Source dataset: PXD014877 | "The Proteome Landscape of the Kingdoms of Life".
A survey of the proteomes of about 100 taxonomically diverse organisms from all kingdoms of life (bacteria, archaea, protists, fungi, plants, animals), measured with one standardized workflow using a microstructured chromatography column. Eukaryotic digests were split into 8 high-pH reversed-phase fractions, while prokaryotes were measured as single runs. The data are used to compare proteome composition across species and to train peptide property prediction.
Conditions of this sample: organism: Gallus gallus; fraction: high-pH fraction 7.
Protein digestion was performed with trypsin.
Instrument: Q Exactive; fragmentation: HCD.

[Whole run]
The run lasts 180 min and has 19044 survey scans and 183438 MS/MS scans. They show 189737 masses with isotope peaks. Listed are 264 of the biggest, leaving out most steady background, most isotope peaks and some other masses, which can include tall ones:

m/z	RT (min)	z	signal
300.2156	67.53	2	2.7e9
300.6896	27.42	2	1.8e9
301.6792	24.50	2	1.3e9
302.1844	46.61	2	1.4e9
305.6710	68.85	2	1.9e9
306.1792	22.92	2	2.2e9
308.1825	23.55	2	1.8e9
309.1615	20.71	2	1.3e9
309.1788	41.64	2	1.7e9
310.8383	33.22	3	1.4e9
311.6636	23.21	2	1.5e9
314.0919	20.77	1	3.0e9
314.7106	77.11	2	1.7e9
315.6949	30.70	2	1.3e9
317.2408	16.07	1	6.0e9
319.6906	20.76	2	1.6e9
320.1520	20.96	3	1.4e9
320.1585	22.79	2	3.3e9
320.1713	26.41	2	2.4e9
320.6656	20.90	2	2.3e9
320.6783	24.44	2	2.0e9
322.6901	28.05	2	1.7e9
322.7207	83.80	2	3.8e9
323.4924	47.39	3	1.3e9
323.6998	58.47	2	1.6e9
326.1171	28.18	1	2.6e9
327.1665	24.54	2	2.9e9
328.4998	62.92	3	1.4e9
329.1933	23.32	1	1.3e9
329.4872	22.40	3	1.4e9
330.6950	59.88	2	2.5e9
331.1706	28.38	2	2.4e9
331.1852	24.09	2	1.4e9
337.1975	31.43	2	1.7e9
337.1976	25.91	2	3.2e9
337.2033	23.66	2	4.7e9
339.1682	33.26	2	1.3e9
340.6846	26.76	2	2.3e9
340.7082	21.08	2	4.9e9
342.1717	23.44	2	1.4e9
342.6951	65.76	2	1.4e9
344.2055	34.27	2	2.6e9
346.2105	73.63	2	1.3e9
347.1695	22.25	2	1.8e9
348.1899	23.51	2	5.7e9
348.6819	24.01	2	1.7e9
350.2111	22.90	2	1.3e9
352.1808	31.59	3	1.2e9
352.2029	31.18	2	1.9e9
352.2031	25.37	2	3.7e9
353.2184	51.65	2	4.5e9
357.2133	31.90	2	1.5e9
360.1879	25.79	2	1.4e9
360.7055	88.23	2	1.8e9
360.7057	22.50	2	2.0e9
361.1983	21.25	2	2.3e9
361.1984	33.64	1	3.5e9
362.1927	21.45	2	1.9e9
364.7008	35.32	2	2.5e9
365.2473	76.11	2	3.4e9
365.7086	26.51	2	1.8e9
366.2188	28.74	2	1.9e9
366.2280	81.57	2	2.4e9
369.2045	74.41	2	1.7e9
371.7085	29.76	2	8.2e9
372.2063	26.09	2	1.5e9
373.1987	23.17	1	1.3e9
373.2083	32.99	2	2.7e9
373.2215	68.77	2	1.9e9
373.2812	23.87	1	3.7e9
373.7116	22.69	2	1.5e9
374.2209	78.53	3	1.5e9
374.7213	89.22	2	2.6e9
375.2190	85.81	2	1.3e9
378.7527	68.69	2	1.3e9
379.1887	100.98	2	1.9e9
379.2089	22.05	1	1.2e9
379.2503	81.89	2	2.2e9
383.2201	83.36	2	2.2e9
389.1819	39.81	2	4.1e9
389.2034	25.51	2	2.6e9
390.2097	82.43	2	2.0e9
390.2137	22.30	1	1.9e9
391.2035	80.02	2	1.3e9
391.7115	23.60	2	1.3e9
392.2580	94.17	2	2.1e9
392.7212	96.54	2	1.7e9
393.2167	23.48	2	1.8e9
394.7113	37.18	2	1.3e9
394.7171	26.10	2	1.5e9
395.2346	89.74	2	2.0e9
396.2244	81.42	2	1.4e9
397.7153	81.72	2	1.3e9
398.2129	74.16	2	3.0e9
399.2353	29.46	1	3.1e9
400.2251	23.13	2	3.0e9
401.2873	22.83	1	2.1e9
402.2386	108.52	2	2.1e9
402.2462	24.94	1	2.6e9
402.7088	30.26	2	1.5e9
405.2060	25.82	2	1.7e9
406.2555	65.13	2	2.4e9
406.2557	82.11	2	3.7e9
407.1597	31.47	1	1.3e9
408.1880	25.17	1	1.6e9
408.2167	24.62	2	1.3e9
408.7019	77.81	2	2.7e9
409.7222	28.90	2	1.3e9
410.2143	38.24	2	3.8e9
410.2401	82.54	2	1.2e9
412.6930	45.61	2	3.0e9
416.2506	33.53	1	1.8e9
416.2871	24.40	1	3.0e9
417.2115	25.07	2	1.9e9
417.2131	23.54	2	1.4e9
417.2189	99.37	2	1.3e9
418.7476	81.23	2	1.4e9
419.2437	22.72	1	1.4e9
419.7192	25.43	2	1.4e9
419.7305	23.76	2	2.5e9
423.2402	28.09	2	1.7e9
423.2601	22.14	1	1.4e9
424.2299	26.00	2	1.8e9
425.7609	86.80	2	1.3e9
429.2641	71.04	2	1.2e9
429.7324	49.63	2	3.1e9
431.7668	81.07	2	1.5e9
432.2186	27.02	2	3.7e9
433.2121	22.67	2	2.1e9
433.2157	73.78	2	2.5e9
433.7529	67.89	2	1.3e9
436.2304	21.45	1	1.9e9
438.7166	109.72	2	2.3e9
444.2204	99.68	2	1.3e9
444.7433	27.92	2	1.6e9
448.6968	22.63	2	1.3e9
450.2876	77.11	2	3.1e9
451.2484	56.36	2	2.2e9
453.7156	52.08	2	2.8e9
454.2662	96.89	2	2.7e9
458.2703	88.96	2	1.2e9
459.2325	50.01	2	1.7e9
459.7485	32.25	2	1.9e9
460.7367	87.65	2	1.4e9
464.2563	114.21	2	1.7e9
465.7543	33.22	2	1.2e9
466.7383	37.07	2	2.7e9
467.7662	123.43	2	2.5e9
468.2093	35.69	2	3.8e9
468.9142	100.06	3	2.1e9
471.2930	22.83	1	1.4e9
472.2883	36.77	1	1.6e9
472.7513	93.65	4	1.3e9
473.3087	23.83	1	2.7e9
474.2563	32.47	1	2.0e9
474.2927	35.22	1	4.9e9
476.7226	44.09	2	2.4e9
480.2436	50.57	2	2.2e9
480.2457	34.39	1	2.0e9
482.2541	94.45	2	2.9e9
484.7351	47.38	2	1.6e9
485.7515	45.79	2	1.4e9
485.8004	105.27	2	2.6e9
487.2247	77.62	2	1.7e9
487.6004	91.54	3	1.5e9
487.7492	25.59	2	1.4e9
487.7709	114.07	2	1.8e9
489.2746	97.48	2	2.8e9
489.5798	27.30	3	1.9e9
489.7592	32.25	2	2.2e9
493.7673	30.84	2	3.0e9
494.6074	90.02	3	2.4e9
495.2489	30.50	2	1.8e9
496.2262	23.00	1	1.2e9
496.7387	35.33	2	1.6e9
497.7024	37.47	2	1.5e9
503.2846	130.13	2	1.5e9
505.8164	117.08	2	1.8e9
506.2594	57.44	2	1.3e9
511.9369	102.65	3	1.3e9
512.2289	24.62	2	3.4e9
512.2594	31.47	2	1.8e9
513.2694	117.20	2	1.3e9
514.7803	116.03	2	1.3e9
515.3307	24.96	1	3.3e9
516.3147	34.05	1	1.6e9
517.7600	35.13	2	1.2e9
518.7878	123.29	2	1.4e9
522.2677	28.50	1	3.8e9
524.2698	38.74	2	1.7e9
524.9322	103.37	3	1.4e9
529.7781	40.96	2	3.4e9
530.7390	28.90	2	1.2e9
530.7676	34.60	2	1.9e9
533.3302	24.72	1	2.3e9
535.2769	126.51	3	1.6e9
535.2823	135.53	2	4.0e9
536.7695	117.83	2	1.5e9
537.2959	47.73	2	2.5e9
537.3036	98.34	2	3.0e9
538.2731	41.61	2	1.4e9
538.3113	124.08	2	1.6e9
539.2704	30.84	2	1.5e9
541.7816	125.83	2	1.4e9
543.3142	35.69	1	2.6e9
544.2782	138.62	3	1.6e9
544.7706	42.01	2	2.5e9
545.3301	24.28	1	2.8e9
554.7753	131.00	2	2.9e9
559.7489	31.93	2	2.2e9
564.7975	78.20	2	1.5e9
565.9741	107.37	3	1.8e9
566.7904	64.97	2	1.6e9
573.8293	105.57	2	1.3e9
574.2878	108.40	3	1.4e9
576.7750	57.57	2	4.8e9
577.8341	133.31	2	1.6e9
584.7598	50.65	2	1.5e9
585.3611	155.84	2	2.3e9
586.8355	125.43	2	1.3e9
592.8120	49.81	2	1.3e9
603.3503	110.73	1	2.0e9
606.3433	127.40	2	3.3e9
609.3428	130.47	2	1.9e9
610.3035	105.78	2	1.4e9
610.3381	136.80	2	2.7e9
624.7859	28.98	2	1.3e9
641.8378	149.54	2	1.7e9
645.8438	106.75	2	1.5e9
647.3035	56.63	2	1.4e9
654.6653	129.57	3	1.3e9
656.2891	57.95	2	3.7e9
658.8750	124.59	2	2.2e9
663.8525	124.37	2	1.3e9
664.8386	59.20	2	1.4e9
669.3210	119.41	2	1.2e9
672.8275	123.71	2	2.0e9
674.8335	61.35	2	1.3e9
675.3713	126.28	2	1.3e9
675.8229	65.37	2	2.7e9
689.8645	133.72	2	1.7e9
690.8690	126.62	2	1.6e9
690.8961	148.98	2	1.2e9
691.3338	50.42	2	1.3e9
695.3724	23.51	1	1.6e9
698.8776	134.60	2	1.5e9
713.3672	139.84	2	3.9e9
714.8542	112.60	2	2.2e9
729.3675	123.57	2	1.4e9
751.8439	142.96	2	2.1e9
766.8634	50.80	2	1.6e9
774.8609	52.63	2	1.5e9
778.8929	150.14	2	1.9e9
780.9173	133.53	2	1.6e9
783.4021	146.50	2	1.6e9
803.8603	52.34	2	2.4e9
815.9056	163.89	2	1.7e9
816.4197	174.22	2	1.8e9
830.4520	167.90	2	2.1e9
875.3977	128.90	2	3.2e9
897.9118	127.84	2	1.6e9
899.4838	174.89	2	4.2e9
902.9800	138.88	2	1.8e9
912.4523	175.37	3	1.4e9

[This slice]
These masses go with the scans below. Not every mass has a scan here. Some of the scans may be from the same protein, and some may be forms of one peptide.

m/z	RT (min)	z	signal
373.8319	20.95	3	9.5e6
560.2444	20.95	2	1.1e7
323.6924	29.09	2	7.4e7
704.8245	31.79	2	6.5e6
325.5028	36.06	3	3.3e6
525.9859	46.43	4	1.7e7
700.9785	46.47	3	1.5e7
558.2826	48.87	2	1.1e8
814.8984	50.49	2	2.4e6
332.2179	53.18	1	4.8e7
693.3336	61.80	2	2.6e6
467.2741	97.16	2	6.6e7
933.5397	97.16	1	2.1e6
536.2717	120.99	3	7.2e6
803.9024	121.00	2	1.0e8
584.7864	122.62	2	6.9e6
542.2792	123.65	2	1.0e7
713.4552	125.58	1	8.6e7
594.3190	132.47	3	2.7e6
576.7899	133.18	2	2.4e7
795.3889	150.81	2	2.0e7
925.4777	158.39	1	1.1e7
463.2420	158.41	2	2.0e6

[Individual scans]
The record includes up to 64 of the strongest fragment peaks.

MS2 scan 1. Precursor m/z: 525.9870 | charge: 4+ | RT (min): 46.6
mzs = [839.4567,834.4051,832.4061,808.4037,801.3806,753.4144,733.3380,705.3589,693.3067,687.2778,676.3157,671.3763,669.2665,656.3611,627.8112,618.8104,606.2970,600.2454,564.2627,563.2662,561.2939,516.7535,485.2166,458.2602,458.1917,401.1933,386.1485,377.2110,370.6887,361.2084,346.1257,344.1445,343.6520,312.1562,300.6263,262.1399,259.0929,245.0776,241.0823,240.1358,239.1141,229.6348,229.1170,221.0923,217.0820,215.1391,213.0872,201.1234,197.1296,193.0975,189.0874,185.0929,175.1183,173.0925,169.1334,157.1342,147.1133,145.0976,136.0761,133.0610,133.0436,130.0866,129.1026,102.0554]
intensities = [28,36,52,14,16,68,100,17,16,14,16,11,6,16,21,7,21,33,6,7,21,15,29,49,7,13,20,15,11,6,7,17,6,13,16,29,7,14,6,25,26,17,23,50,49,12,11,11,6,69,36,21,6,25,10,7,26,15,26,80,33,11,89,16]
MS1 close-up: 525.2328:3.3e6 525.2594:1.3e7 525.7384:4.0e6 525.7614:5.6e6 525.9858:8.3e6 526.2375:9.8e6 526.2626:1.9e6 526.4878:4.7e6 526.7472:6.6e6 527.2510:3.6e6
Marked peaks:
  147.1133 y1
  262.1399 y2
  361.2084 y3
  458.2602 y4
  229.6348 y4++
  656.3611 y6
  753.4144 y7
  377.2110 y7++
  627.8112 y11++
  239.1141 b2
  386.1485 b3
  485.2166 b4
  600.2454 b5
  300.6263 b5++
  687.2778 b6
  344.1445 b6++
  129.1026 y1-H2O
  130.0866 y1-NH3
  561.2939 y10-H2O++
  618.8104 y11-H2O++
  669.2665 b6-H2O
  312.1562 internal-PVD
  102.0554 imm. E
  133.0436 imm. C(cam)
Peptide call: THM[Oxidation]VDSC[Carbamidomethyl]DEEKPPTPVDK (prob. 0.99)
From: Leukocyte surface antigen CD47 (CD47, A0A8V0XHV1)

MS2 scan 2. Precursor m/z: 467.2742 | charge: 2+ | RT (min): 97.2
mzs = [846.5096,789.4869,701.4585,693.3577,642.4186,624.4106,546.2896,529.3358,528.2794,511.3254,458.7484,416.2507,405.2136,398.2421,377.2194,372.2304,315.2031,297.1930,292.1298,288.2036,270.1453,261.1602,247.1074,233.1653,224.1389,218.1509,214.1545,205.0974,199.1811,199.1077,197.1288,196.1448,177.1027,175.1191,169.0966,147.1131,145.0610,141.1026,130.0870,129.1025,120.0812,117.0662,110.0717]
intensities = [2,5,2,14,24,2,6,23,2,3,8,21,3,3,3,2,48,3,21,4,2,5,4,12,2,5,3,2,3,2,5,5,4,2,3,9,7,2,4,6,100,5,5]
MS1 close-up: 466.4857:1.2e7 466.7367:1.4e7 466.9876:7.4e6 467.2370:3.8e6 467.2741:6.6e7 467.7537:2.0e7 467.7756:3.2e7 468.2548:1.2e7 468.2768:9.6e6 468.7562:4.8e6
Marked peaks:
  147.1131 y1
  218.1509 y2
  315.2031 y3
  416.2507 y4
  529.3358 y5
  642.4186 y6
  789.4869 y7
  846.5096 y8
  145.0610 b2
  292.1298 b3
  405.2136 b4
  129.1025 y1-H2O
  130.0870 y1-NH3
  297.1930 y3-H2O
  398.2421 y4-H2O
  511.3254 y5-H2O
  624.4106 y6-H2O
  117.0662 a2
  377.2194 a4
  141.1026 internal-PA-CO
  169.0966 internal-PA
  177.1027 internal-GF-CO
  199.1077 internal-TP
  205.0974 internal-GF
  233.1653 internal-FL-CO
  261.1602 internal-FL
  270.1453 internal-TPA
  120.0812 imm. F
Peptide call: SGFLITPAK (prob. 0.99)
From: E3 ubiquitin-protein ligase RBBP6 (RBBP6, A0A8V0YVP3)

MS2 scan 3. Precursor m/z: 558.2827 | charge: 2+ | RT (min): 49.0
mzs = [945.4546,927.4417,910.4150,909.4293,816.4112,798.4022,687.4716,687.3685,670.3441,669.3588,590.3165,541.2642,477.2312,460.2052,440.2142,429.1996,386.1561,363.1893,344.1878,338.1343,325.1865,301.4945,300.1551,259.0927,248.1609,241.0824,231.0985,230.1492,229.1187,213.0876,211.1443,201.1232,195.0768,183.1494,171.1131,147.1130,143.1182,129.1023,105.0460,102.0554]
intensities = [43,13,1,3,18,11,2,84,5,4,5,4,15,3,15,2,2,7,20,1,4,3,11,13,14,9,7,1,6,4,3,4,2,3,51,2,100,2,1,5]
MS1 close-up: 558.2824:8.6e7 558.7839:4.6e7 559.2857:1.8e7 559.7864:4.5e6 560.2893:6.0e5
Marked peaks:
  147.1130 y1
  248.1609 y2
  363.1893 y3
  477.2312 y4
  590.3165 y5
  687.3685 y6
  344.1878 y6++
  816.4112 y7
  945.4546 y8
  171.1131 b2
  300.1551 b3
  429.1996 b4
  129.1023 y1-H2O
  230.1492 y2-H2O
  460.2052 y4-NH3
  669.3588 y6-H2O
  670.3441 y6-NH3
  798.4022 y7-H2O
  927.4417 y8-H2O
  143.1182 a2
  183.1494 internal-PL-CO
  201.1232 internal-VE-CO
  211.1443 internal-PL
  229.1187 internal-VE
  231.0985 internal-EE-CO
  241.0824 internal-EE-H2O
  259.0927 internal-EE
  325.1865 internal-PLN
  440.2142 internal-PLND
  541.2642 internal-PLNDT
  102.0554 imm. E
Peptide call: AVEEPLNDTK (prob. 0.99)
From: Leukocyte surface antigen CD47 (CD47, A0A8V0XHV1)

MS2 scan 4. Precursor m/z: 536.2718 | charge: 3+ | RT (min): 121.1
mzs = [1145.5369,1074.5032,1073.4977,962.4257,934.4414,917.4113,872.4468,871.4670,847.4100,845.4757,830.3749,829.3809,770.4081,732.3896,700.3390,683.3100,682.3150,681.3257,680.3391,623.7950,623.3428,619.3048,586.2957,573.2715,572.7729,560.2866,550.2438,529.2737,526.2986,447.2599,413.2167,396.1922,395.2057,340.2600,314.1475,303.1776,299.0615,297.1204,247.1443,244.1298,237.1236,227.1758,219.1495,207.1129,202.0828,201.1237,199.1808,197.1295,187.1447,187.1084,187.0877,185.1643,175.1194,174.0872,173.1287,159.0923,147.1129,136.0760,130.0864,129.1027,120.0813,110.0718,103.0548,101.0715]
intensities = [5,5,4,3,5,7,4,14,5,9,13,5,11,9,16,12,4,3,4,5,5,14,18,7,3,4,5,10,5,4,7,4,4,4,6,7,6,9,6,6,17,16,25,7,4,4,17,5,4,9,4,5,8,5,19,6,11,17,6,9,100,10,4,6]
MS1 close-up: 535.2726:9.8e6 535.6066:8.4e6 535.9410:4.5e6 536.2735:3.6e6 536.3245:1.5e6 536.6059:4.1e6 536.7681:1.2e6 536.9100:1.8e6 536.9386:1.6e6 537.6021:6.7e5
Marked peaks:
  175.1194 y1
  303.1776 y2
  529.2737 y4
  586.2957 y5
  700.3390 y6
  847.4100 y7
  934.4414 y8
  314.1475 b3
  413.2167 b4
  526.2986 b5
  683.3100 y6-NH3
  830.3749 y7-NH3
  917.4113 y8-NH3
  297.1204 b3-NH3
  395.2057 b4-H2O
  396.1922 b4-NH3
  101.0715 a1
  447.2599 internal-VIFS
  120.0813 imm. F
Peptide call: QGQVIFSFNGPEQR (prob. 0.99)
From: Leukocyte surface antigen CD47 (CD47, A0A8V0XHV1)

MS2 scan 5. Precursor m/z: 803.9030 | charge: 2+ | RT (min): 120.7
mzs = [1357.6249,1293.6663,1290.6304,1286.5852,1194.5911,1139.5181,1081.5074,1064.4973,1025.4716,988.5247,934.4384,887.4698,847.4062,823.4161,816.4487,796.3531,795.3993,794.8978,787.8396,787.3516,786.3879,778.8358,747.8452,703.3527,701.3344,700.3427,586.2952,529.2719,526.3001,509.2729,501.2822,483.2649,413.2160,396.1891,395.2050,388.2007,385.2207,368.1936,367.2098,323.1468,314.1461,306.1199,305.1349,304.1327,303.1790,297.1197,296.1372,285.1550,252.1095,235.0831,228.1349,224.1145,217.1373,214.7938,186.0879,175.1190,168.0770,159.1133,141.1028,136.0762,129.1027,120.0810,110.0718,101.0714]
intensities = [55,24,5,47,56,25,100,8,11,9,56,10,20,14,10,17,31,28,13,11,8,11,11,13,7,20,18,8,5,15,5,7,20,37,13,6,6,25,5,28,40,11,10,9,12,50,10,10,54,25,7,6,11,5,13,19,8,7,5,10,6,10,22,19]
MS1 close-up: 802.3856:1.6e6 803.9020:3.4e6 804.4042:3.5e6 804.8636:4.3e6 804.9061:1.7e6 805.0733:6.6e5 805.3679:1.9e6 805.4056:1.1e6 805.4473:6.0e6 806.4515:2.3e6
The same neutral mass as scan 4, at another charge and at about the same time. The peaks in common include scan 4's b5, y1, y2, y4, y5, y6, y7 and y8.
Marked peaks:
  175.1190 y1
  303.1790 y2
  529.2719 y4
  586.2952 y5
  700.3427 y6
  847.4062 y7
  934.4384 y8
  1081.5074 y9
  1194.5911 y10
  1293.6663 y11
  186.0879 b2
  314.1461 b3
  413.2160 b4
  526.3001 b5
  168.0770 b2-H2O
  296.1372 b3-H2O
  297.1197 b3-NH3
  395.2050 b4-H2O
  396.1891 b4-NH3
  509.2729 b5-NH3
  101.0714 a1
  385.2207 a4
  794.8978 prec-H2O++
  228.1349 internal-QV
  285.1550 internal-GQV
  120.0810 imm. F
  795.3993 prec-H2O++ 13C
Peptide call: QGQVIFSFNGPEQR (prob. 0.99)
From: Leukocyte surface antigen CD47 (CD47, A0A8V0XHV1)
Looks chimeric with: NHAFNSDLQEMFR (2+), giving b2 252.1095, b3 323.1468, y6 823.4161, y8 1025.4716, y9 1139.5181, y10 1286.5852, y11 1357.6249

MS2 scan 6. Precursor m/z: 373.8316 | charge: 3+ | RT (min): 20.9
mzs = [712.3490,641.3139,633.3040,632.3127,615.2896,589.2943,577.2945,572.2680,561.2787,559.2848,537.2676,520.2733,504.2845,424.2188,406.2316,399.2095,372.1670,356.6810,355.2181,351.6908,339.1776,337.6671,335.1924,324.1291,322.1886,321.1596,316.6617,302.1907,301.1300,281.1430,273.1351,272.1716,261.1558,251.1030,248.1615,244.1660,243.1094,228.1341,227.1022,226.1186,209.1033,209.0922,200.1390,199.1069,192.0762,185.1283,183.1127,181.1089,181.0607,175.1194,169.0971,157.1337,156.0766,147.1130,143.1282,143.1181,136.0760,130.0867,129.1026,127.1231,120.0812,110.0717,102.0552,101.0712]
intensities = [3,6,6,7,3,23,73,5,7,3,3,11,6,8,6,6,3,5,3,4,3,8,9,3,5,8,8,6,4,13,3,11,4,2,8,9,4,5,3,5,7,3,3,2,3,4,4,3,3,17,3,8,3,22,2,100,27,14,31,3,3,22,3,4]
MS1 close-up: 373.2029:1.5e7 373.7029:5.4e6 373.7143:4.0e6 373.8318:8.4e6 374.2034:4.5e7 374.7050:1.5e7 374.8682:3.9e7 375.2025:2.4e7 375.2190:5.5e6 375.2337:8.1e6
Marked peaks:
  175.1194 y1
  399.2095 y3
  641.3139 y6
  321.1596 y6++
  712.3490 y7
  356.6810 y7++
  102.0552 a1
  101.0712 imm. Q
  110.0717 imm. H
  136.0760 imm. Y
Peptide call: EDYAGGQSHR (prob. 0.40)
From: E3 ubiquitin-protein ligase RBBP6 (RBBP6, A0A8V0YVP3), if the peptide is right

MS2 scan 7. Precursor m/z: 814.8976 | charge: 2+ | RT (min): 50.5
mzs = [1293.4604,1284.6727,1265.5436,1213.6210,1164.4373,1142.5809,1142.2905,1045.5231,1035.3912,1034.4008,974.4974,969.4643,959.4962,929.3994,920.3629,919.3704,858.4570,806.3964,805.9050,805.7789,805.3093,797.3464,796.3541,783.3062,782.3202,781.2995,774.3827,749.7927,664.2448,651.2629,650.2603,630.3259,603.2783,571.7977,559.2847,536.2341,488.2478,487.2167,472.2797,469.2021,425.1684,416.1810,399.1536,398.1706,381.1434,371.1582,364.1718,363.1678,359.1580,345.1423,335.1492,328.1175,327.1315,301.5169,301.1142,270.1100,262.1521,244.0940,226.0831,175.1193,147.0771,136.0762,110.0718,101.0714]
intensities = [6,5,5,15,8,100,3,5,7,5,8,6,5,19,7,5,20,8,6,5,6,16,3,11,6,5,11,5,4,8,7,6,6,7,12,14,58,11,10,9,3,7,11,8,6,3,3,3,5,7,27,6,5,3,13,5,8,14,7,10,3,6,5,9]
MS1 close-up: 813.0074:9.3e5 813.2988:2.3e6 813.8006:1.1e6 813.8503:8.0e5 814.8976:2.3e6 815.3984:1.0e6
Marked peaks:
  175.1193 y1
  262.1521 y2
  559.2847 y5
  774.3827 y7
  974.4974 y9
  1045.5231 y10
  1142.5809 y11
  571.7977 y11++
  1213.6210 y12
  1284.6727 y13
  244.0940 b2
  345.1423 b3
  416.1810 b4
  487.2167 b5
  226.0831 b2-H2O
  327.1315 b3-H2O
  328.1175 b3-NH3
  398.1706 b4-H2O
  399.1536 b4-NH3
  469.2021 b5-H2O
  101.0714 a1
  805.9050 prec-H2O++
  806.3964 prec-NH3++
  359.1580 internal-DTAA
Peptide call: QDTAAPATVSQPEASR (prob. 0.99)
From: E3 ubiquitin-protein ligase RBBP6 (RBBP6, A0A8V0YVP3)

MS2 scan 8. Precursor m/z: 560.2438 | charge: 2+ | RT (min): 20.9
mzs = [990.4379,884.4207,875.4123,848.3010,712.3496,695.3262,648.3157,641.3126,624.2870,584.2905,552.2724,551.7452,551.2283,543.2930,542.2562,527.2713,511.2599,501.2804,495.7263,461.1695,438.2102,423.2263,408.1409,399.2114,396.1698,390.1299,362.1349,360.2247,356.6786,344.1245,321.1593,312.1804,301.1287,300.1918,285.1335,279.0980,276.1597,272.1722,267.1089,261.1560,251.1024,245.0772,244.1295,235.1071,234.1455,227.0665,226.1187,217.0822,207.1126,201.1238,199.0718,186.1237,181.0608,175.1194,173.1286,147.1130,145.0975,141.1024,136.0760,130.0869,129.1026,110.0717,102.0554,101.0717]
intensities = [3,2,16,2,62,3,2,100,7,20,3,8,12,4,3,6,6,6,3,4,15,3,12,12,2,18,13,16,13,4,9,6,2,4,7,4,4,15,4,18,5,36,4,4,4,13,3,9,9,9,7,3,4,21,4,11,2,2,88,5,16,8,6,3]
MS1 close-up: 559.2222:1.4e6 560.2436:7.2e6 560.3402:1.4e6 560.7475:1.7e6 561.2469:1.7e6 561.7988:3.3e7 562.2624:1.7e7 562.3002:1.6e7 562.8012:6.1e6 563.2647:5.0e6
Marked peaks:
  175.1194 y1
  312.1804 y2
  399.2114 y3
  527.2713 y4
  584.2905 y5
  641.3126 y6
  321.1593 y6++
  712.3496 y7
  356.6786 y7++
  875.4123 y8
  438.2102 y8++
  990.4379 y9
  495.7263 y9++
  245.0772 b2
  408.1409 b3
  624.2870 y6-NH3
  695.3262 y7-NH3
  227.0665 b2-H2O
  390.1299 b3-H2O
  461.1695 b4-H2O
  102.0554 a1
  217.0822 a2
  207.1126 internal-YA-CO
  235.1071 internal-YA
  251.1024 internal-DY-CO
  279.0980 internal-DY
  101.0717 imm. Q
  110.0717 imm. H
  136.0760 imm. Y
Peptide call: EDYAGGQSHR (prob. 0.99)
From: E3 ubiquitin-protein ligase RBBP6 (RBBP6, A0A8V0YVP3)

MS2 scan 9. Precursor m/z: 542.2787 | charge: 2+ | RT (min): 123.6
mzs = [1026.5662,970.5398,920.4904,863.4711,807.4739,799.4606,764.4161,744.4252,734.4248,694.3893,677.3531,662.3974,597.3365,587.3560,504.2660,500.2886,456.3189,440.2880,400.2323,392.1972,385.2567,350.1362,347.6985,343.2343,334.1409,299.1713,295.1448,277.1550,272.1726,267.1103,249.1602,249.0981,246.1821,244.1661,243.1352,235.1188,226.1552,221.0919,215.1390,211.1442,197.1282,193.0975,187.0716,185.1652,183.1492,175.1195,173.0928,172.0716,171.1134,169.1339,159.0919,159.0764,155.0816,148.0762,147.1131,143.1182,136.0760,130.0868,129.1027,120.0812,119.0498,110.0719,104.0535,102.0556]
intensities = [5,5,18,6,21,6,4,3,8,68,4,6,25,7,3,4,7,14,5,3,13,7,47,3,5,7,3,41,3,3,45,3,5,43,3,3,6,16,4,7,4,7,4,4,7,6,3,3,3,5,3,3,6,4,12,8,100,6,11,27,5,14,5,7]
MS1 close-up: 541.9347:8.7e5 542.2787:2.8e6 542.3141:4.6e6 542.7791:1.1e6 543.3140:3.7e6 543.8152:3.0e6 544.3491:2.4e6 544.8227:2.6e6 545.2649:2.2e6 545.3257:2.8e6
Marked peaks:
  147.1131 y1
  244.1661 y2
  343.2343 y3
  440.2880 y4
  587.3560 y5
  734.4248 y6
  863.4711 y7
  920.4904 y8
  221.0919 b2
  350.1362 b3
  129.1027 y1-H2O
  130.0868 y1-NH3
  226.1552 y2-H2O
  193.0975 a2
  334.1409 internal-GEF
  392.1972 internal-FFP
  102.0556 imm. E
  120.0812 imm. F
  136.0760 imm. Y
Peptide call: YGEFFPVPK (prob. 0.99)
From: Tryptophan--tRNA ligase, mitochondrial (WARS2, Q3T099, Bos taurus)
Looks chimeric with: IYLPPDLPR (2+), giving y1 175.1195, y2 272.1726, b2 277.1550, y3 385.2567, y5 597.3365, y6 694.3893, y7 807.4739, y8 970.5398

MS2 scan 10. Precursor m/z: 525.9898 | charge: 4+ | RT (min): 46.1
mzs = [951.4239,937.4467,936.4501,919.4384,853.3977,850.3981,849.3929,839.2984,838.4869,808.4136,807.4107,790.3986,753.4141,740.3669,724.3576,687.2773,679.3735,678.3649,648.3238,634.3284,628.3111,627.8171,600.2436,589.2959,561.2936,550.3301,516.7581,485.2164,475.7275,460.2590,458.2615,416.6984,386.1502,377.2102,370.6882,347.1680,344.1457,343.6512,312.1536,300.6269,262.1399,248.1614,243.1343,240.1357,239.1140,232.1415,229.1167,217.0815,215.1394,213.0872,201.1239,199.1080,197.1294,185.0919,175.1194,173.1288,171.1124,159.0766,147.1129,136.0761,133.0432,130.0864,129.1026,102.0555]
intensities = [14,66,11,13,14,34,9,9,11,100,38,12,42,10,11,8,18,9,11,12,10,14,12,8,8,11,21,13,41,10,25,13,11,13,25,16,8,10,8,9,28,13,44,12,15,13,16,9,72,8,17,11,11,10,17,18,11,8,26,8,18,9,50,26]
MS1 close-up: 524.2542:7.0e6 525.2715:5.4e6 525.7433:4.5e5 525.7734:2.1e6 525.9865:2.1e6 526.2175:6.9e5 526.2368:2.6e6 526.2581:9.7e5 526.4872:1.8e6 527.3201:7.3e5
The same precursor as scan 1. Shared peaks include that scan's b6, b6++, y1, y2, y4, y7, y7++ and y11++.
Marked peaks:
  147.1129 y1
  262.1399 y2
  458.2615 y4
  753.4141 y7
  377.2102 y7++
  627.8171 y11++
  239.1140 b2
  386.1502 b3
  485.2164 b4
  600.2436 b5
  300.6269 b5++
  687.2773 b6
  344.1457 b6++
  129.1026 y1-H2O
  130.0864 y1-NH3
  561.2936 y10-H2O++
  849.3929 y15-H2O++
  312.1536 internal-PVD
  102.0555 imm. E
  133.0432 imm. C(cam)
Peptide call: THM[Oxidation]VDSC[Carbamidomethyl]DEEKPPTPVDK (prob. 0.90)
From: Leukocyte surface antigen CD47 (CD47, A0A8V0XHV1)

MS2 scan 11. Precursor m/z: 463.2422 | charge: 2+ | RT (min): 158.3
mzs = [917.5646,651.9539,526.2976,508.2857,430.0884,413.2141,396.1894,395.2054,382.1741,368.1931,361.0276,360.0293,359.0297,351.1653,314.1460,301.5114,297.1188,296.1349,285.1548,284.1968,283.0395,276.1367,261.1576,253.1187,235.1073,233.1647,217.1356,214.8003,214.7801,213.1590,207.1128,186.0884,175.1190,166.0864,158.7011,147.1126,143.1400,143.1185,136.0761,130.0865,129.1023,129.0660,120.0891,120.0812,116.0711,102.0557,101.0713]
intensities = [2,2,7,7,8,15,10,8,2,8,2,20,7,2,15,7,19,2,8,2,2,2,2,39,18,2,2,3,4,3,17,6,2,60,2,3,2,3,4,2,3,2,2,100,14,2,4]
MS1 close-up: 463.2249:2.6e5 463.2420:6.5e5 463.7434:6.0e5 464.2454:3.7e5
Relative to scan 5, the neutral mass is about 681.32 Da lighter. Recurring here: that scan's b2, b3, b4 and b5. Shifted by that mass: scan 5's y7 to 166.0864 (y1 here), y8 to 253.1187 (y2 here).
Marked peaks:
  166.0864 y1
  253.1187 y2
  186.0884 b2
  314.1460 b3
  413.2141 b4
  526.2976 b5
  235.1073 y2-H2O
  382.1741 y3-H2O
  296.1349 b3-H2O
  297.1188 b3-NH3
  395.2054 b4-H2O
  396.1894 b4-NH3
  508.2857 b5-H2O
  101.0713 a1
  213.1590 internal-VI
  233.1647 internal-IF-CO
  261.1576 internal-IF
  285.1548 internal-GQV
  120.0812 imm. F
Peptide call: QGQVIFSF (prob. 0.99)
From: Leukocyte surface antigen CD47 (CD47, A0A8V0XHV1)

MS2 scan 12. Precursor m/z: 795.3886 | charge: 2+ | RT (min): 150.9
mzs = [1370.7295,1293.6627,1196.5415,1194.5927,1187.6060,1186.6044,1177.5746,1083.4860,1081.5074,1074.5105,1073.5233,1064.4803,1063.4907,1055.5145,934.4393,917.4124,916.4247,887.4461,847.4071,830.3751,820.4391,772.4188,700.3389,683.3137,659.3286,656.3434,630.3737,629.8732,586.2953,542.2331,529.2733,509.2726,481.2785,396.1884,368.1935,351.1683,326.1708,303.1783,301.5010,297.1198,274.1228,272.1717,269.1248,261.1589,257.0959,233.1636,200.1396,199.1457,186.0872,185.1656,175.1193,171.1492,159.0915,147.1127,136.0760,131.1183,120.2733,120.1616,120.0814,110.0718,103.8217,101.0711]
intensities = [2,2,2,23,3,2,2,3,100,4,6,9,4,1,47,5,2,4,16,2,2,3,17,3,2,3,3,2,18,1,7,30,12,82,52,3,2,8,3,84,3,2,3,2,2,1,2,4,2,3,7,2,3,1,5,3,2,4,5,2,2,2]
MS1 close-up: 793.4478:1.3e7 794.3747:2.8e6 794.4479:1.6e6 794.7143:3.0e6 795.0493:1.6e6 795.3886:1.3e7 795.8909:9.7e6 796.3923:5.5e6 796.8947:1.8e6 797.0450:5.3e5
Compared with scan 5, this peptide measures about 17.03 Da lighter. Shared peaks include scan 5's y4, y5, y6, y7, y8, y9, y10 and y11. Shifted by that mass: scan 5's b3 to 297.1198, b4 to 396.1884, b5 to 509.2726.
Marked peaks:
  175.1193 y1
  303.1783 y2
  529.2733 y4
  586.2953 y5
  700.3389 y6
  847.4071 y7
  934.4393 y8
  1081.5074 y9
  1194.5927 y10
  1293.6627 y11
  297.1198 b3
  396.1884 b4
  509.2726 b5
  656.3434 b6
  683.3137 y6-NH3
  830.3751 y7-NH3
  916.4247 y8-H2O
  917.4124 y8-NH3
  1063.4907 y9-H2O
  1064.4803 y9-NH3
  1177.5746 y10-NH3
  269.1248 a3
  368.1935 a4
  481.2785 a5
  186.0872 internal-GQ
  233.1636 internal-IF-CO
  261.1589 internal-IF
  101.0711 imm. Q
  120.0814 imm. F
Peptide call: [Gln->pyro-Glu]-QGQVIFSFNGPEQR (prob. 0.99)
From: Leukocyte surface antigen CD47 (CD47, A0A8V0XHV1)

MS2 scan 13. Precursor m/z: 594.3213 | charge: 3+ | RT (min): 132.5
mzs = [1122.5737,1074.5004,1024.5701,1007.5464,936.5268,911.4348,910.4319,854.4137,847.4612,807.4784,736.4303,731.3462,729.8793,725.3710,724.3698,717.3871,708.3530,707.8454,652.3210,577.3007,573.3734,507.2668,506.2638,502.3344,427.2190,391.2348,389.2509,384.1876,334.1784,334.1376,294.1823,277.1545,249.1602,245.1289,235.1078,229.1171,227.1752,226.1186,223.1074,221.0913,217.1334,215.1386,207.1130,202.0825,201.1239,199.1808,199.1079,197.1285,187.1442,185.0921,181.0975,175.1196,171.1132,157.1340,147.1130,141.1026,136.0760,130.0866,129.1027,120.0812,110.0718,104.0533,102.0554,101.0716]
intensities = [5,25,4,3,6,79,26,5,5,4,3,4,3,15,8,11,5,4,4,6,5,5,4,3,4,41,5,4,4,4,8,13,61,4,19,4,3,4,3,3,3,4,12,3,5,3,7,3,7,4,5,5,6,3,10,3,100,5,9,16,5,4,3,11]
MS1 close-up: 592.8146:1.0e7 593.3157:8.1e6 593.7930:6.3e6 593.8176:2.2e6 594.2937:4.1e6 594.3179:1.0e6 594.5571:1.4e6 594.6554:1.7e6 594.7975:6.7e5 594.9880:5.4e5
Marked peaks:
  147.1130 y1
  389.2509 y3
  502.3344 y4
  573.3734 y5
  736.4303 y6
  807.4784 y7
  936.5268 y8
  1007.5464 y9
  1122.5737 y10
  717.3871 y13++
  235.1078 b2
  129.1027 y1-H2O
  130.0866 y1-NH3
  207.1130 a2
  427.2190 internal-PTID
  102.0554 imm. E
  136.0760 imm. Y
Peptide call: YAIPTIDAEAYAIGK[Carbamidomethyl]K (prob. 0.75)
From: E3 ubiquitin-protein ligase RBBP6 (RBBP6, A0A8V0YVP3), if the peptide is right

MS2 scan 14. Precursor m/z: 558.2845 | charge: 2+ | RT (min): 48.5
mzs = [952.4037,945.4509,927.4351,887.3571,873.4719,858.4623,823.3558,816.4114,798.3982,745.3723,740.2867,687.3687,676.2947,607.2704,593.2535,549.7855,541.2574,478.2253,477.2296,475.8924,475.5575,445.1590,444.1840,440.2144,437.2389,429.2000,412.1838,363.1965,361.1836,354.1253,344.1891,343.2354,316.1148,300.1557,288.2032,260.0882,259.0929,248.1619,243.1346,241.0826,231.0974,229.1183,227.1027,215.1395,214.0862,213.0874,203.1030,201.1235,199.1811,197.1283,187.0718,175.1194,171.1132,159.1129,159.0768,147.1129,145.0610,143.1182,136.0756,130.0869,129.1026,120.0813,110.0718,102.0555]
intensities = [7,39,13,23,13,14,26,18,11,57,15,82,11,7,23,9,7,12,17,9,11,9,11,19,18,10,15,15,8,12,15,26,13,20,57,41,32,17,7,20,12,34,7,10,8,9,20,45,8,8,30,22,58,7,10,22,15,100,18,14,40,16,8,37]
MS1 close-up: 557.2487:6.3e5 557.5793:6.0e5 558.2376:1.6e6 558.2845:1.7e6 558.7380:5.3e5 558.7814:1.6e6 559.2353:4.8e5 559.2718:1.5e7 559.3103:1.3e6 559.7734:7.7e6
Same precursor as scan 3. Shared peaks include scan 3's b4, y1, y2, y4, y6, y6++, y7 and y8.
Marked peaks:
  147.1129 y1
  248.1619 y2
  477.2296 y4
  687.3687 y6
  344.1891 y6++
  816.4114 y7
  945.4509 y8
  171.1132 b2
  300.1557 b3
  429.2000 b4
  129.1026 y1-H2O
  130.0869 y1-NH3
  798.3982 y7-H2O
  927.4351 y8-H2O
  143.1182 a2
  440.2144 internal-PLND
  102.0555 imm. E
Peptide call: AVEEPLNDTK (prob. 0.99)
From: Leukocyte surface antigen CD47 (CD47, A0A8V0XHV1)
Looks chimeric with: VEFM[Oxidation]DDTSR (2+), giving y1 175.1194, b2 229.1183, y3 363.1965, y4 478.2253, y5 593.2535, y6 740.2867, y7 887.3571

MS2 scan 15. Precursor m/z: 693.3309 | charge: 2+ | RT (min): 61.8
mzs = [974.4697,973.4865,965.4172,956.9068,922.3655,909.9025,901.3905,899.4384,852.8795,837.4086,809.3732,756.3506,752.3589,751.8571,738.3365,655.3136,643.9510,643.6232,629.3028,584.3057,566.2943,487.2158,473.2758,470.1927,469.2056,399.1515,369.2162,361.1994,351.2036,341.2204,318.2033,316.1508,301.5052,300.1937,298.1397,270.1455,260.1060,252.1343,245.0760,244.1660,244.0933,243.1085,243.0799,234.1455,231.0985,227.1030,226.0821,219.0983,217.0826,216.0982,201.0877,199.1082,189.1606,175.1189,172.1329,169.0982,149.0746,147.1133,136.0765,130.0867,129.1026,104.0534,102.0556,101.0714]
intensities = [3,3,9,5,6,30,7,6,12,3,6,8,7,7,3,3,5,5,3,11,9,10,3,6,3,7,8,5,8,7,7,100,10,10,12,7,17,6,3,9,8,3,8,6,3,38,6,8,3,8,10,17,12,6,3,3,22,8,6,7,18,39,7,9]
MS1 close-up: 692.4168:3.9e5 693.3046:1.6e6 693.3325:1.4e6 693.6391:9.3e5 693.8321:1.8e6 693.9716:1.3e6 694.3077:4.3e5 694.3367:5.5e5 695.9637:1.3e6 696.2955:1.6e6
Against scan 7, this peptide measures about 243.13 Da lighter. The peaks in common include that scan's b2 and b5. Shifted by that mass: that scan's y5 to 316.1508 (y3 here), y11 to 899.4384 (y9 here).
Marked peaks:
  219.0983 y2
  316.1508 y3
  899.4384 y9
  244.0933 b2
  487.2158 b5
  655.3136 b7
  756.3506 b8
  201.0877 y2-H2O
  298.1397 y3-H2O
  226.0821 b2-H2O
  399.1515 b4-NH3
  469.2056 b5-H2O
  470.1927 b5-NH3
  738.3365 b8-H2O
  837.4086 b9-H2O
  101.0714 a1
  216.0982 a2
  252.1343 internal-PAT-H2O
  270.1455 internal-PAT
  369.2162 internal-PATV
  584.3057 internal-PATVSQ
  102.0556 imm. E
Peptide call: QDTAAPATVSQPEA (prob. 0.90)
From: E3 ubiquitin-protein ligase RBBP6 (RBBP6, A0A8V0YVP3)

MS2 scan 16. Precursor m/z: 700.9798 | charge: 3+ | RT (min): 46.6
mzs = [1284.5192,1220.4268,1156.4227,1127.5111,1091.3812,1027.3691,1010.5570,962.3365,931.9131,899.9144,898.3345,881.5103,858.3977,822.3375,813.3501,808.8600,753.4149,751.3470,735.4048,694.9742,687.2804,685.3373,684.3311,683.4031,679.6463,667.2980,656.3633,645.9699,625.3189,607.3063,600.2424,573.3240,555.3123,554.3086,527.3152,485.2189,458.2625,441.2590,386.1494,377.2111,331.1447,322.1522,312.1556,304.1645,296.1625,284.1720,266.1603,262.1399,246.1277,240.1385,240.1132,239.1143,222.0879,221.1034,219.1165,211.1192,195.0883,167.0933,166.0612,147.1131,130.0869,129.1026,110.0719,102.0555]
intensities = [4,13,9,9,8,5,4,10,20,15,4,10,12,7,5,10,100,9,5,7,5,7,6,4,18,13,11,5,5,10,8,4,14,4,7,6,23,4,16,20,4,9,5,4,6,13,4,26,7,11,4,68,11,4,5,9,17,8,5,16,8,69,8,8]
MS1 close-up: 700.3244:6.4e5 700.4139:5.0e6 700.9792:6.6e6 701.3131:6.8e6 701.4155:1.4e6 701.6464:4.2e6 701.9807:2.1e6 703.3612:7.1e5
The same neutral mass as scan 1, at another charge and at about the same time. Recurring here: scan 1's b5, b6, y1, y2, y4, y6, y7 and y7++.
Marked peaks:
  147.1131 y1
  262.1399 y2
  458.2625 y4
  656.3633 y6
  753.4149 y7
  377.2111 y7++
  881.5103 y8
  441.2590 y8++
  1010.5570 y9
  751.3470 y13++
  808.8600 y14++
  858.3977 y15++
  931.9131 y16++
  667.2980 y17+++
  239.1143 b2
  386.1494 b3
  485.2189 b4
  600.2424 b5
  687.2804 b6
  962.3365 b8
  1091.3812 b9
  1220.4268 b10
  822.3375 b14++
  129.1026 y1-H2O
  130.0869 y1-NH3
  735.4048 y7-H2O
  899.9144 y16-CH4SO++
  221.1034 b2-H2O
  322.1522 b3-CH4SO
  898.3345 b8-CH4SO
  1156.4227 b10-CH4SO
  1284.5192 b11-CH4SO
  211.1192 a2
  679.6463 prec-CH4SO+++
  694.9742 prec-H2O+++
  296.1625 internal-PPT
  312.1556 internal-PVD
  607.3063 internal-PPTPVD
  102.0555 imm. E
  110.0719 imm. H
Peptide call: THM[Oxidation]VDSC[Carbamidomethyl]DEEKPPTPVDK (prob. 0.99)
From: Leukocyte surface antigen CD47 (CD47, A0A8V0XHV1)

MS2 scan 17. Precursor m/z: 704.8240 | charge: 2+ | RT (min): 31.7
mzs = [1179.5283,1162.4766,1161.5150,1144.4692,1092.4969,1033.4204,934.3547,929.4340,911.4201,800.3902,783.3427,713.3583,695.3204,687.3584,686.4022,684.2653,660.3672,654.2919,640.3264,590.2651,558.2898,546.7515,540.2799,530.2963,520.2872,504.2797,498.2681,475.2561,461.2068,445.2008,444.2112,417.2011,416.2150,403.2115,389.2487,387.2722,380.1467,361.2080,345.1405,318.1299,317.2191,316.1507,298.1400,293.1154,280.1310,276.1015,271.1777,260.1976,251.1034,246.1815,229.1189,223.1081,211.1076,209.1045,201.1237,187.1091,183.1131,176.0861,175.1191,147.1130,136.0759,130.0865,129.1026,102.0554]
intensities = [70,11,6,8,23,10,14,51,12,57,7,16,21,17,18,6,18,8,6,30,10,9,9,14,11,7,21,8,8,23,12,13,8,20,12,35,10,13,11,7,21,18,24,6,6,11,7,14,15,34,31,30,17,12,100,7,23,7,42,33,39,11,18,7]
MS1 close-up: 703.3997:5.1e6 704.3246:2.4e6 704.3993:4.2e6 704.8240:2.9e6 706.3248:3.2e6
Marked peaks:
  147.1130 y1
  246.1815 y2
  361.2080 y3
  498.2681 y4
  713.3583 y6
  800.3902 y7
  929.4340 y8
  1092.4969 y9
  546.7515 y9++
  1179.5283 y10
  590.2651 y10++
  229.1189 b2
  316.1507 b3
  1162.4766 b10
  129.1026 y1-H2O
  130.0865 y1-NH3
  911.4201 y8-H2O
  1161.5150 y10-H2O
  211.1076 b2-H2O
  298.1400 b3-H2O
  461.2068 b4-H2O
  102.0554 a1
  201.1237 a2
  695.3204 prec-H2O++
  187.1091 internal-VS
  223.1081 internal-SY-CO
  251.1034 internal-SY
  293.1154 internal-YE
  380.1467 internal-SYE
  136.0759 imm. Y
Peptide call: EVSYESSQHDVK selected as M+1 (prob. 0.99)
From: E3 ubiquitin-protein ligase RBBP6 (RBBP6, A0A8V0YVP3)

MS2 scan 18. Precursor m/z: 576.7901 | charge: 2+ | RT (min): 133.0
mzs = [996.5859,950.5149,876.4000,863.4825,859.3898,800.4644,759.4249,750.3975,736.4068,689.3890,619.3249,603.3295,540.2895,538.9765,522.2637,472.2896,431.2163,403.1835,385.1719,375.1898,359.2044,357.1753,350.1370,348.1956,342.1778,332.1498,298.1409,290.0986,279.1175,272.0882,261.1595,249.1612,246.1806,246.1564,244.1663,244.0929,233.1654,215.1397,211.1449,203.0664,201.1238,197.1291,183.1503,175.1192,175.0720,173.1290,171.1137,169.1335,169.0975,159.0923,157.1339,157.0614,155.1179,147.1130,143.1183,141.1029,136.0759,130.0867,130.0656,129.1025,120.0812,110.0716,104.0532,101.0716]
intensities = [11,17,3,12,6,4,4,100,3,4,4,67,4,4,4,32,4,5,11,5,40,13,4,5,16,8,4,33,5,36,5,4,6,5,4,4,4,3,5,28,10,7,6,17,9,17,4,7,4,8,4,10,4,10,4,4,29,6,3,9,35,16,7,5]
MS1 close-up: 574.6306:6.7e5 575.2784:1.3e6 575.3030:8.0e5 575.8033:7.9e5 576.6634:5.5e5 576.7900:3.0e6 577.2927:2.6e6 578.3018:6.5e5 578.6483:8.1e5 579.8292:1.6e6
Marked peaks:
  175.1192 y1
  359.2044 y3
  472.2896 y4
  603.3295 y5
  750.3975 y6
  863.4825 y7
  950.5149 y8
  203.0664 b2
  290.0986 b3
  403.1835 b4
  342.1778 y3-NH3
  272.0882 b3-H2O
  385.1719 b4-H2O
  175.0720 a2
  375.1898 a4
  173.1290 internal-SL-CO
  183.1503 internal-LP-CO
  201.1238 internal-SL
  211.1449 internal-LP
  233.1654 internal-LF-CO
  261.1595 internal-LF
  279.1175 internal-FM
  104.0532 imm. M
  120.0812 imm. F
Peptide call: SDSLFMLPSR (prob. 0.99)
From: E3 ubiquitin-protein ligase RBBP6 (RBBP6, A0A8V0YVP3)

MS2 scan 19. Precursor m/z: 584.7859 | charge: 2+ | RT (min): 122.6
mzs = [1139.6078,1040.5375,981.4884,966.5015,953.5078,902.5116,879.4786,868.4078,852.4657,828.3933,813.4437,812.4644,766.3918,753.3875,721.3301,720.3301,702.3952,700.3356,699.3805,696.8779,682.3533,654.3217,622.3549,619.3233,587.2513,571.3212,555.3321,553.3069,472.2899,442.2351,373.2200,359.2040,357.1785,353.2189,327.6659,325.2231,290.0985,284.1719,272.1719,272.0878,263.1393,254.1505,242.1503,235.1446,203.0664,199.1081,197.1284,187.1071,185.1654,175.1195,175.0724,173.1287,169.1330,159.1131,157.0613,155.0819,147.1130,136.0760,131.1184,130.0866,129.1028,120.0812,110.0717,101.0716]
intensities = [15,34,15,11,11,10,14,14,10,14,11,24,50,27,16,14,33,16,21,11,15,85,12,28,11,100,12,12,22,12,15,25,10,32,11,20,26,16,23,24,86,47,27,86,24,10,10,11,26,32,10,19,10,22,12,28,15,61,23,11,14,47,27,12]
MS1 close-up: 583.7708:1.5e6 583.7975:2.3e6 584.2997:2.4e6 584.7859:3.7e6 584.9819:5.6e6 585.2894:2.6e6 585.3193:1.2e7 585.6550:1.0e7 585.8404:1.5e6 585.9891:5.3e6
Compared with scan 18, this peptide measures about 15.99 Da heavier. Shared peaks include scan 18's b2, b3, y1, y3 and y4. Moved by the same mass: scan 18's y5 to 619.3233, y6 to 766.3918, y7 to 879.4786, y8 to 966.5015.
Marked peaks:
  175.1195 y1
  359.2040 y3
  472.2899 y4
  619.3233 y5
  766.3918 y6
  879.4786 y7
  966.5015 y8
  203.0664 b2
  290.0985 b3
  702.3952 y6-CH4SO
  902.5116 y8-CH4SO
  272.0878 b3-H2O
  175.0724 a2
  120.0812 imm. F
Peptide call: SDSLFM[Oxidation]LPSR (prob. 0.99)
From: E3 ubiquitin-protein ligase RBBP6 (RBBP6, A0A8V0YVP3)

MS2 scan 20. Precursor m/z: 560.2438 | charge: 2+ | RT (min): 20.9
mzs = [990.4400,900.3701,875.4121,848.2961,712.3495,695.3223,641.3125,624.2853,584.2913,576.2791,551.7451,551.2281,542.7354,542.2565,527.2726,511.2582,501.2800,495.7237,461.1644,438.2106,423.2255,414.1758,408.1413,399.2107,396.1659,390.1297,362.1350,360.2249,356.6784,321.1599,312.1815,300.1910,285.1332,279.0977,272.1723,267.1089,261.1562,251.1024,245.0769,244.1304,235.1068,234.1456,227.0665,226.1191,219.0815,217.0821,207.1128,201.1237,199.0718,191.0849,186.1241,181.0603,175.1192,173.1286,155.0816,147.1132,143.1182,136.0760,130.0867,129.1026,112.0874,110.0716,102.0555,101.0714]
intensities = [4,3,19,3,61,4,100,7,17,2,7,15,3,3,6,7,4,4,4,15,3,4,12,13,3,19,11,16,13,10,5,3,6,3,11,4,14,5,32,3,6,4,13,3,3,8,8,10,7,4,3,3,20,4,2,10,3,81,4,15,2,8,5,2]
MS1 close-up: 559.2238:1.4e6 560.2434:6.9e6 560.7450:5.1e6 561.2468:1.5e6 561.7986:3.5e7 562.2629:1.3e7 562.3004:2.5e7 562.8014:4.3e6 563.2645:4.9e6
Same precursor as scan 8 and at about the same time. The peaks in common include scan 8's y6, y6++, y7, y7++, y8, y8++, y9 and y9++.
Marked peaks:
  175.1192 y1
  312.1815 y2
  399.2107 y3
  527.2726 y4
  584.2913 y5
  641.3125 y6
  321.1599 y6++
  712.3495 y7
  356.6784 y7++
  875.4121 y8
  438.2106 y8++
  990.4400 y9
  495.7237 y9++
  245.0769 b2
  408.1413 b3
  624.2853 y6-NH3
  695.3223 y7-NH3
  227.0665 b2-H2O
  390.1297 b3-H2O
  461.1644 b4-H2O
  102.0555 a1
  217.0821 a2
  207.1128 internal-YA-CO
  235.1068 internal-YA
  251.1024 internal-DY-CO
  279.0977 internal-DY
  101.0714 imm. Q
  110.0716 imm. H
  112.0874 imm. R-NH3
  136.0760 imm. Y
Peptide call: EDYAGGQSHR (prob. 0.99)
From: E3 ubiquitin-protein ligase RBBP6 (RBBP6, A0A8V0YVP3)

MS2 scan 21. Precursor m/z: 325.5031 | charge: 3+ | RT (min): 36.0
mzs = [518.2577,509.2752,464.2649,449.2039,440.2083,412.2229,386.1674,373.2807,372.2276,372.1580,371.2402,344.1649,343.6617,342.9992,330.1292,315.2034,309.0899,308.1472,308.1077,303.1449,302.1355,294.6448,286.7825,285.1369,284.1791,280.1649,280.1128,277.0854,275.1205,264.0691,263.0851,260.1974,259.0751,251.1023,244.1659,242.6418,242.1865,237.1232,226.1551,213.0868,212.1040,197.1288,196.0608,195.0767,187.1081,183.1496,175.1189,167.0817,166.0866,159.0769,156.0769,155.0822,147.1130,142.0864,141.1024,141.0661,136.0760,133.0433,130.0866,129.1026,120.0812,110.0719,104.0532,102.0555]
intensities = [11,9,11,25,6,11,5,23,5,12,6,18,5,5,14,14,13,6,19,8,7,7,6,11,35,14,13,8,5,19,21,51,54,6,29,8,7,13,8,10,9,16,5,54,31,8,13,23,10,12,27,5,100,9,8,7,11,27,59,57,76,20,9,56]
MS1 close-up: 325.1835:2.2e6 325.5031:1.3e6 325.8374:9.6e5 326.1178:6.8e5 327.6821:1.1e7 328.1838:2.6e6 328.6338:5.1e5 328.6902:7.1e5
Marked peaks:
  147.1130 y1
  244.1659 y2
  315.2034 y3
  449.2039 b3
  129.1026 y1-H2O
  130.0866 y1-NH3
  226.1551 y2-H2O
  412.2229 y4-NH3
  509.2752 y5-NH3
  159.0769 b2-NH3++
  120.0812 imm. F
Peptide call: FK[Carboxymethyl]DPNAPK (prob. 0.55)
From: High mobility group protein B1 (HMGB1, Q9YH06) (or a close relative), if the peptide is right

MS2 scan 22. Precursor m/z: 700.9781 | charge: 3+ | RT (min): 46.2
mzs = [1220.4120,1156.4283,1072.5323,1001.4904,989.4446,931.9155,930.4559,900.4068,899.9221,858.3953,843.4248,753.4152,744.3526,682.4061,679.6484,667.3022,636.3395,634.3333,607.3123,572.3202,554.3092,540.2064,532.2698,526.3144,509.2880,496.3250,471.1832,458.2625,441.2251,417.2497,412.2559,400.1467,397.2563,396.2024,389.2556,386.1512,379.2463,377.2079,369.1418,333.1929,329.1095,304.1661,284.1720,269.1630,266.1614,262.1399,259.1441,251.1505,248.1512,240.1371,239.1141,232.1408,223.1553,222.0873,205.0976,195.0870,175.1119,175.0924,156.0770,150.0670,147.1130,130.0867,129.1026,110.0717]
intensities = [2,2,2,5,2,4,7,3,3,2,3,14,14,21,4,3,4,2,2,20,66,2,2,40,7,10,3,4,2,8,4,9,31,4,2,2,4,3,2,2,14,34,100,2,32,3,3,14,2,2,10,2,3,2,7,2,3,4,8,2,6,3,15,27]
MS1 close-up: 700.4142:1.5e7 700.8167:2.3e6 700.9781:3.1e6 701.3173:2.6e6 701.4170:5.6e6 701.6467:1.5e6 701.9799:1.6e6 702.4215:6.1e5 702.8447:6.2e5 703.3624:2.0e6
The same precursor as scan 16 and at about the same time. The peaks in common include that scan's b10, y1, y2, y4, y7, y7++, y15++ and y16++.
Marked peaks:
  147.1130 y1
  262.1399 y2
  458.2625 y4
  753.4152 y7
  377.2079 y7++
  858.3953 y15++
  931.9155 y16++
  239.1141 b2
  386.1512 b3
  1220.4120 b10
  129.1026 y1-H2O
  130.0867 y1-NH3
  1156.4283 b10-CH4SO
  679.6484 prec-CH4SO+++
  110.0717 imm. H
Peptide call: THM[Oxidation]VDSC[Carbamidomethyl]DEEKPPTPVDK (prob. 0.90)
From: Leukocyte surface antigen CD47 (CD47, A0A8V0XHV1)

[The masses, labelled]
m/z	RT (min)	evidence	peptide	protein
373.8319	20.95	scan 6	EDYAGGQSHR (only a guess)	RBBP6, if the peptide is right
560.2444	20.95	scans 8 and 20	EDYAGGQSHR	RBBP6
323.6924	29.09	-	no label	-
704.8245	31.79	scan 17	EVSYESSQHDVK selected as M+1	RBBP6
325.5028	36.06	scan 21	FK[Carboxymethyl]DPNAPK (uncertain)	HMGB1 (or a close relative), if the peptide is right
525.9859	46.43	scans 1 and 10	THM[Oxidation]VDSC[Carbamidomethyl]DEEKPPTPVDK	CD47
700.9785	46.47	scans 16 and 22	THM[Oxidation]VDSC[Carbamidomethyl]DEEKPPTPVDK	CD47
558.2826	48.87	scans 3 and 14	AVEEPLNDTK	CD47
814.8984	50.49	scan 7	QDTAAPATVSQPEASR	RBBP6
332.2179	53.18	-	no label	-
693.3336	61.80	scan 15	QDTAAPATVSQPEA	RBBP6
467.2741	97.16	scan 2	SGFLITPAK	RBBP6
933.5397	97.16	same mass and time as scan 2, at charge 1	SGFLITPAK	RBBP6
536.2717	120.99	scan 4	QGQVIFSFNGPEQR	CD47
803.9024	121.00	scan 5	QGQVIFSFNGPEQR	CD47
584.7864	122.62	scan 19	SDSLFM[Oxidation]LPSR	RBBP6
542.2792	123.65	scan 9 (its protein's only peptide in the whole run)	YGEFFPVPK	WARS2 (rests on one peptide)
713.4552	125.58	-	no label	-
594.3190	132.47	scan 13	YAIPTIDAEAYAIGK[Carbamidomethyl]K (uncertain)	RBBP6, if the peptide is right
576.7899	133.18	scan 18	SDSLFMLPSR	RBBP6
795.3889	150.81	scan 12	[Gln->pyro-Glu]-QGQVIFSFNGPEQR	CD47
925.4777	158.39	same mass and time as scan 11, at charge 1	QGQVIFSF	CD47
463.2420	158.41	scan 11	QGQVIFSF	CD47

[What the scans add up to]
- Scans 1, 3, 4, 5, 10, 11, 12, 14, 16 and 22: 4 peptides of Leukocyte surface antigen CD47 (CD47, A0A8V0XHV1). These scans cover residues 61-74, 130-147 and 318-327 of its 332 residues.
- Scans 2, 7, 8, 15, 17, 18, 19 and 20: 6 peptides of E3 ubiquitin-protein ligase RBBP6 (RBBP6, A0A8V0YVP3). These scans cover residues 879-888, 969-978, 1195-1203, 1375-1386 and 1853-1868 of its 1967 residues. Scans 6 and 13 may belong here too.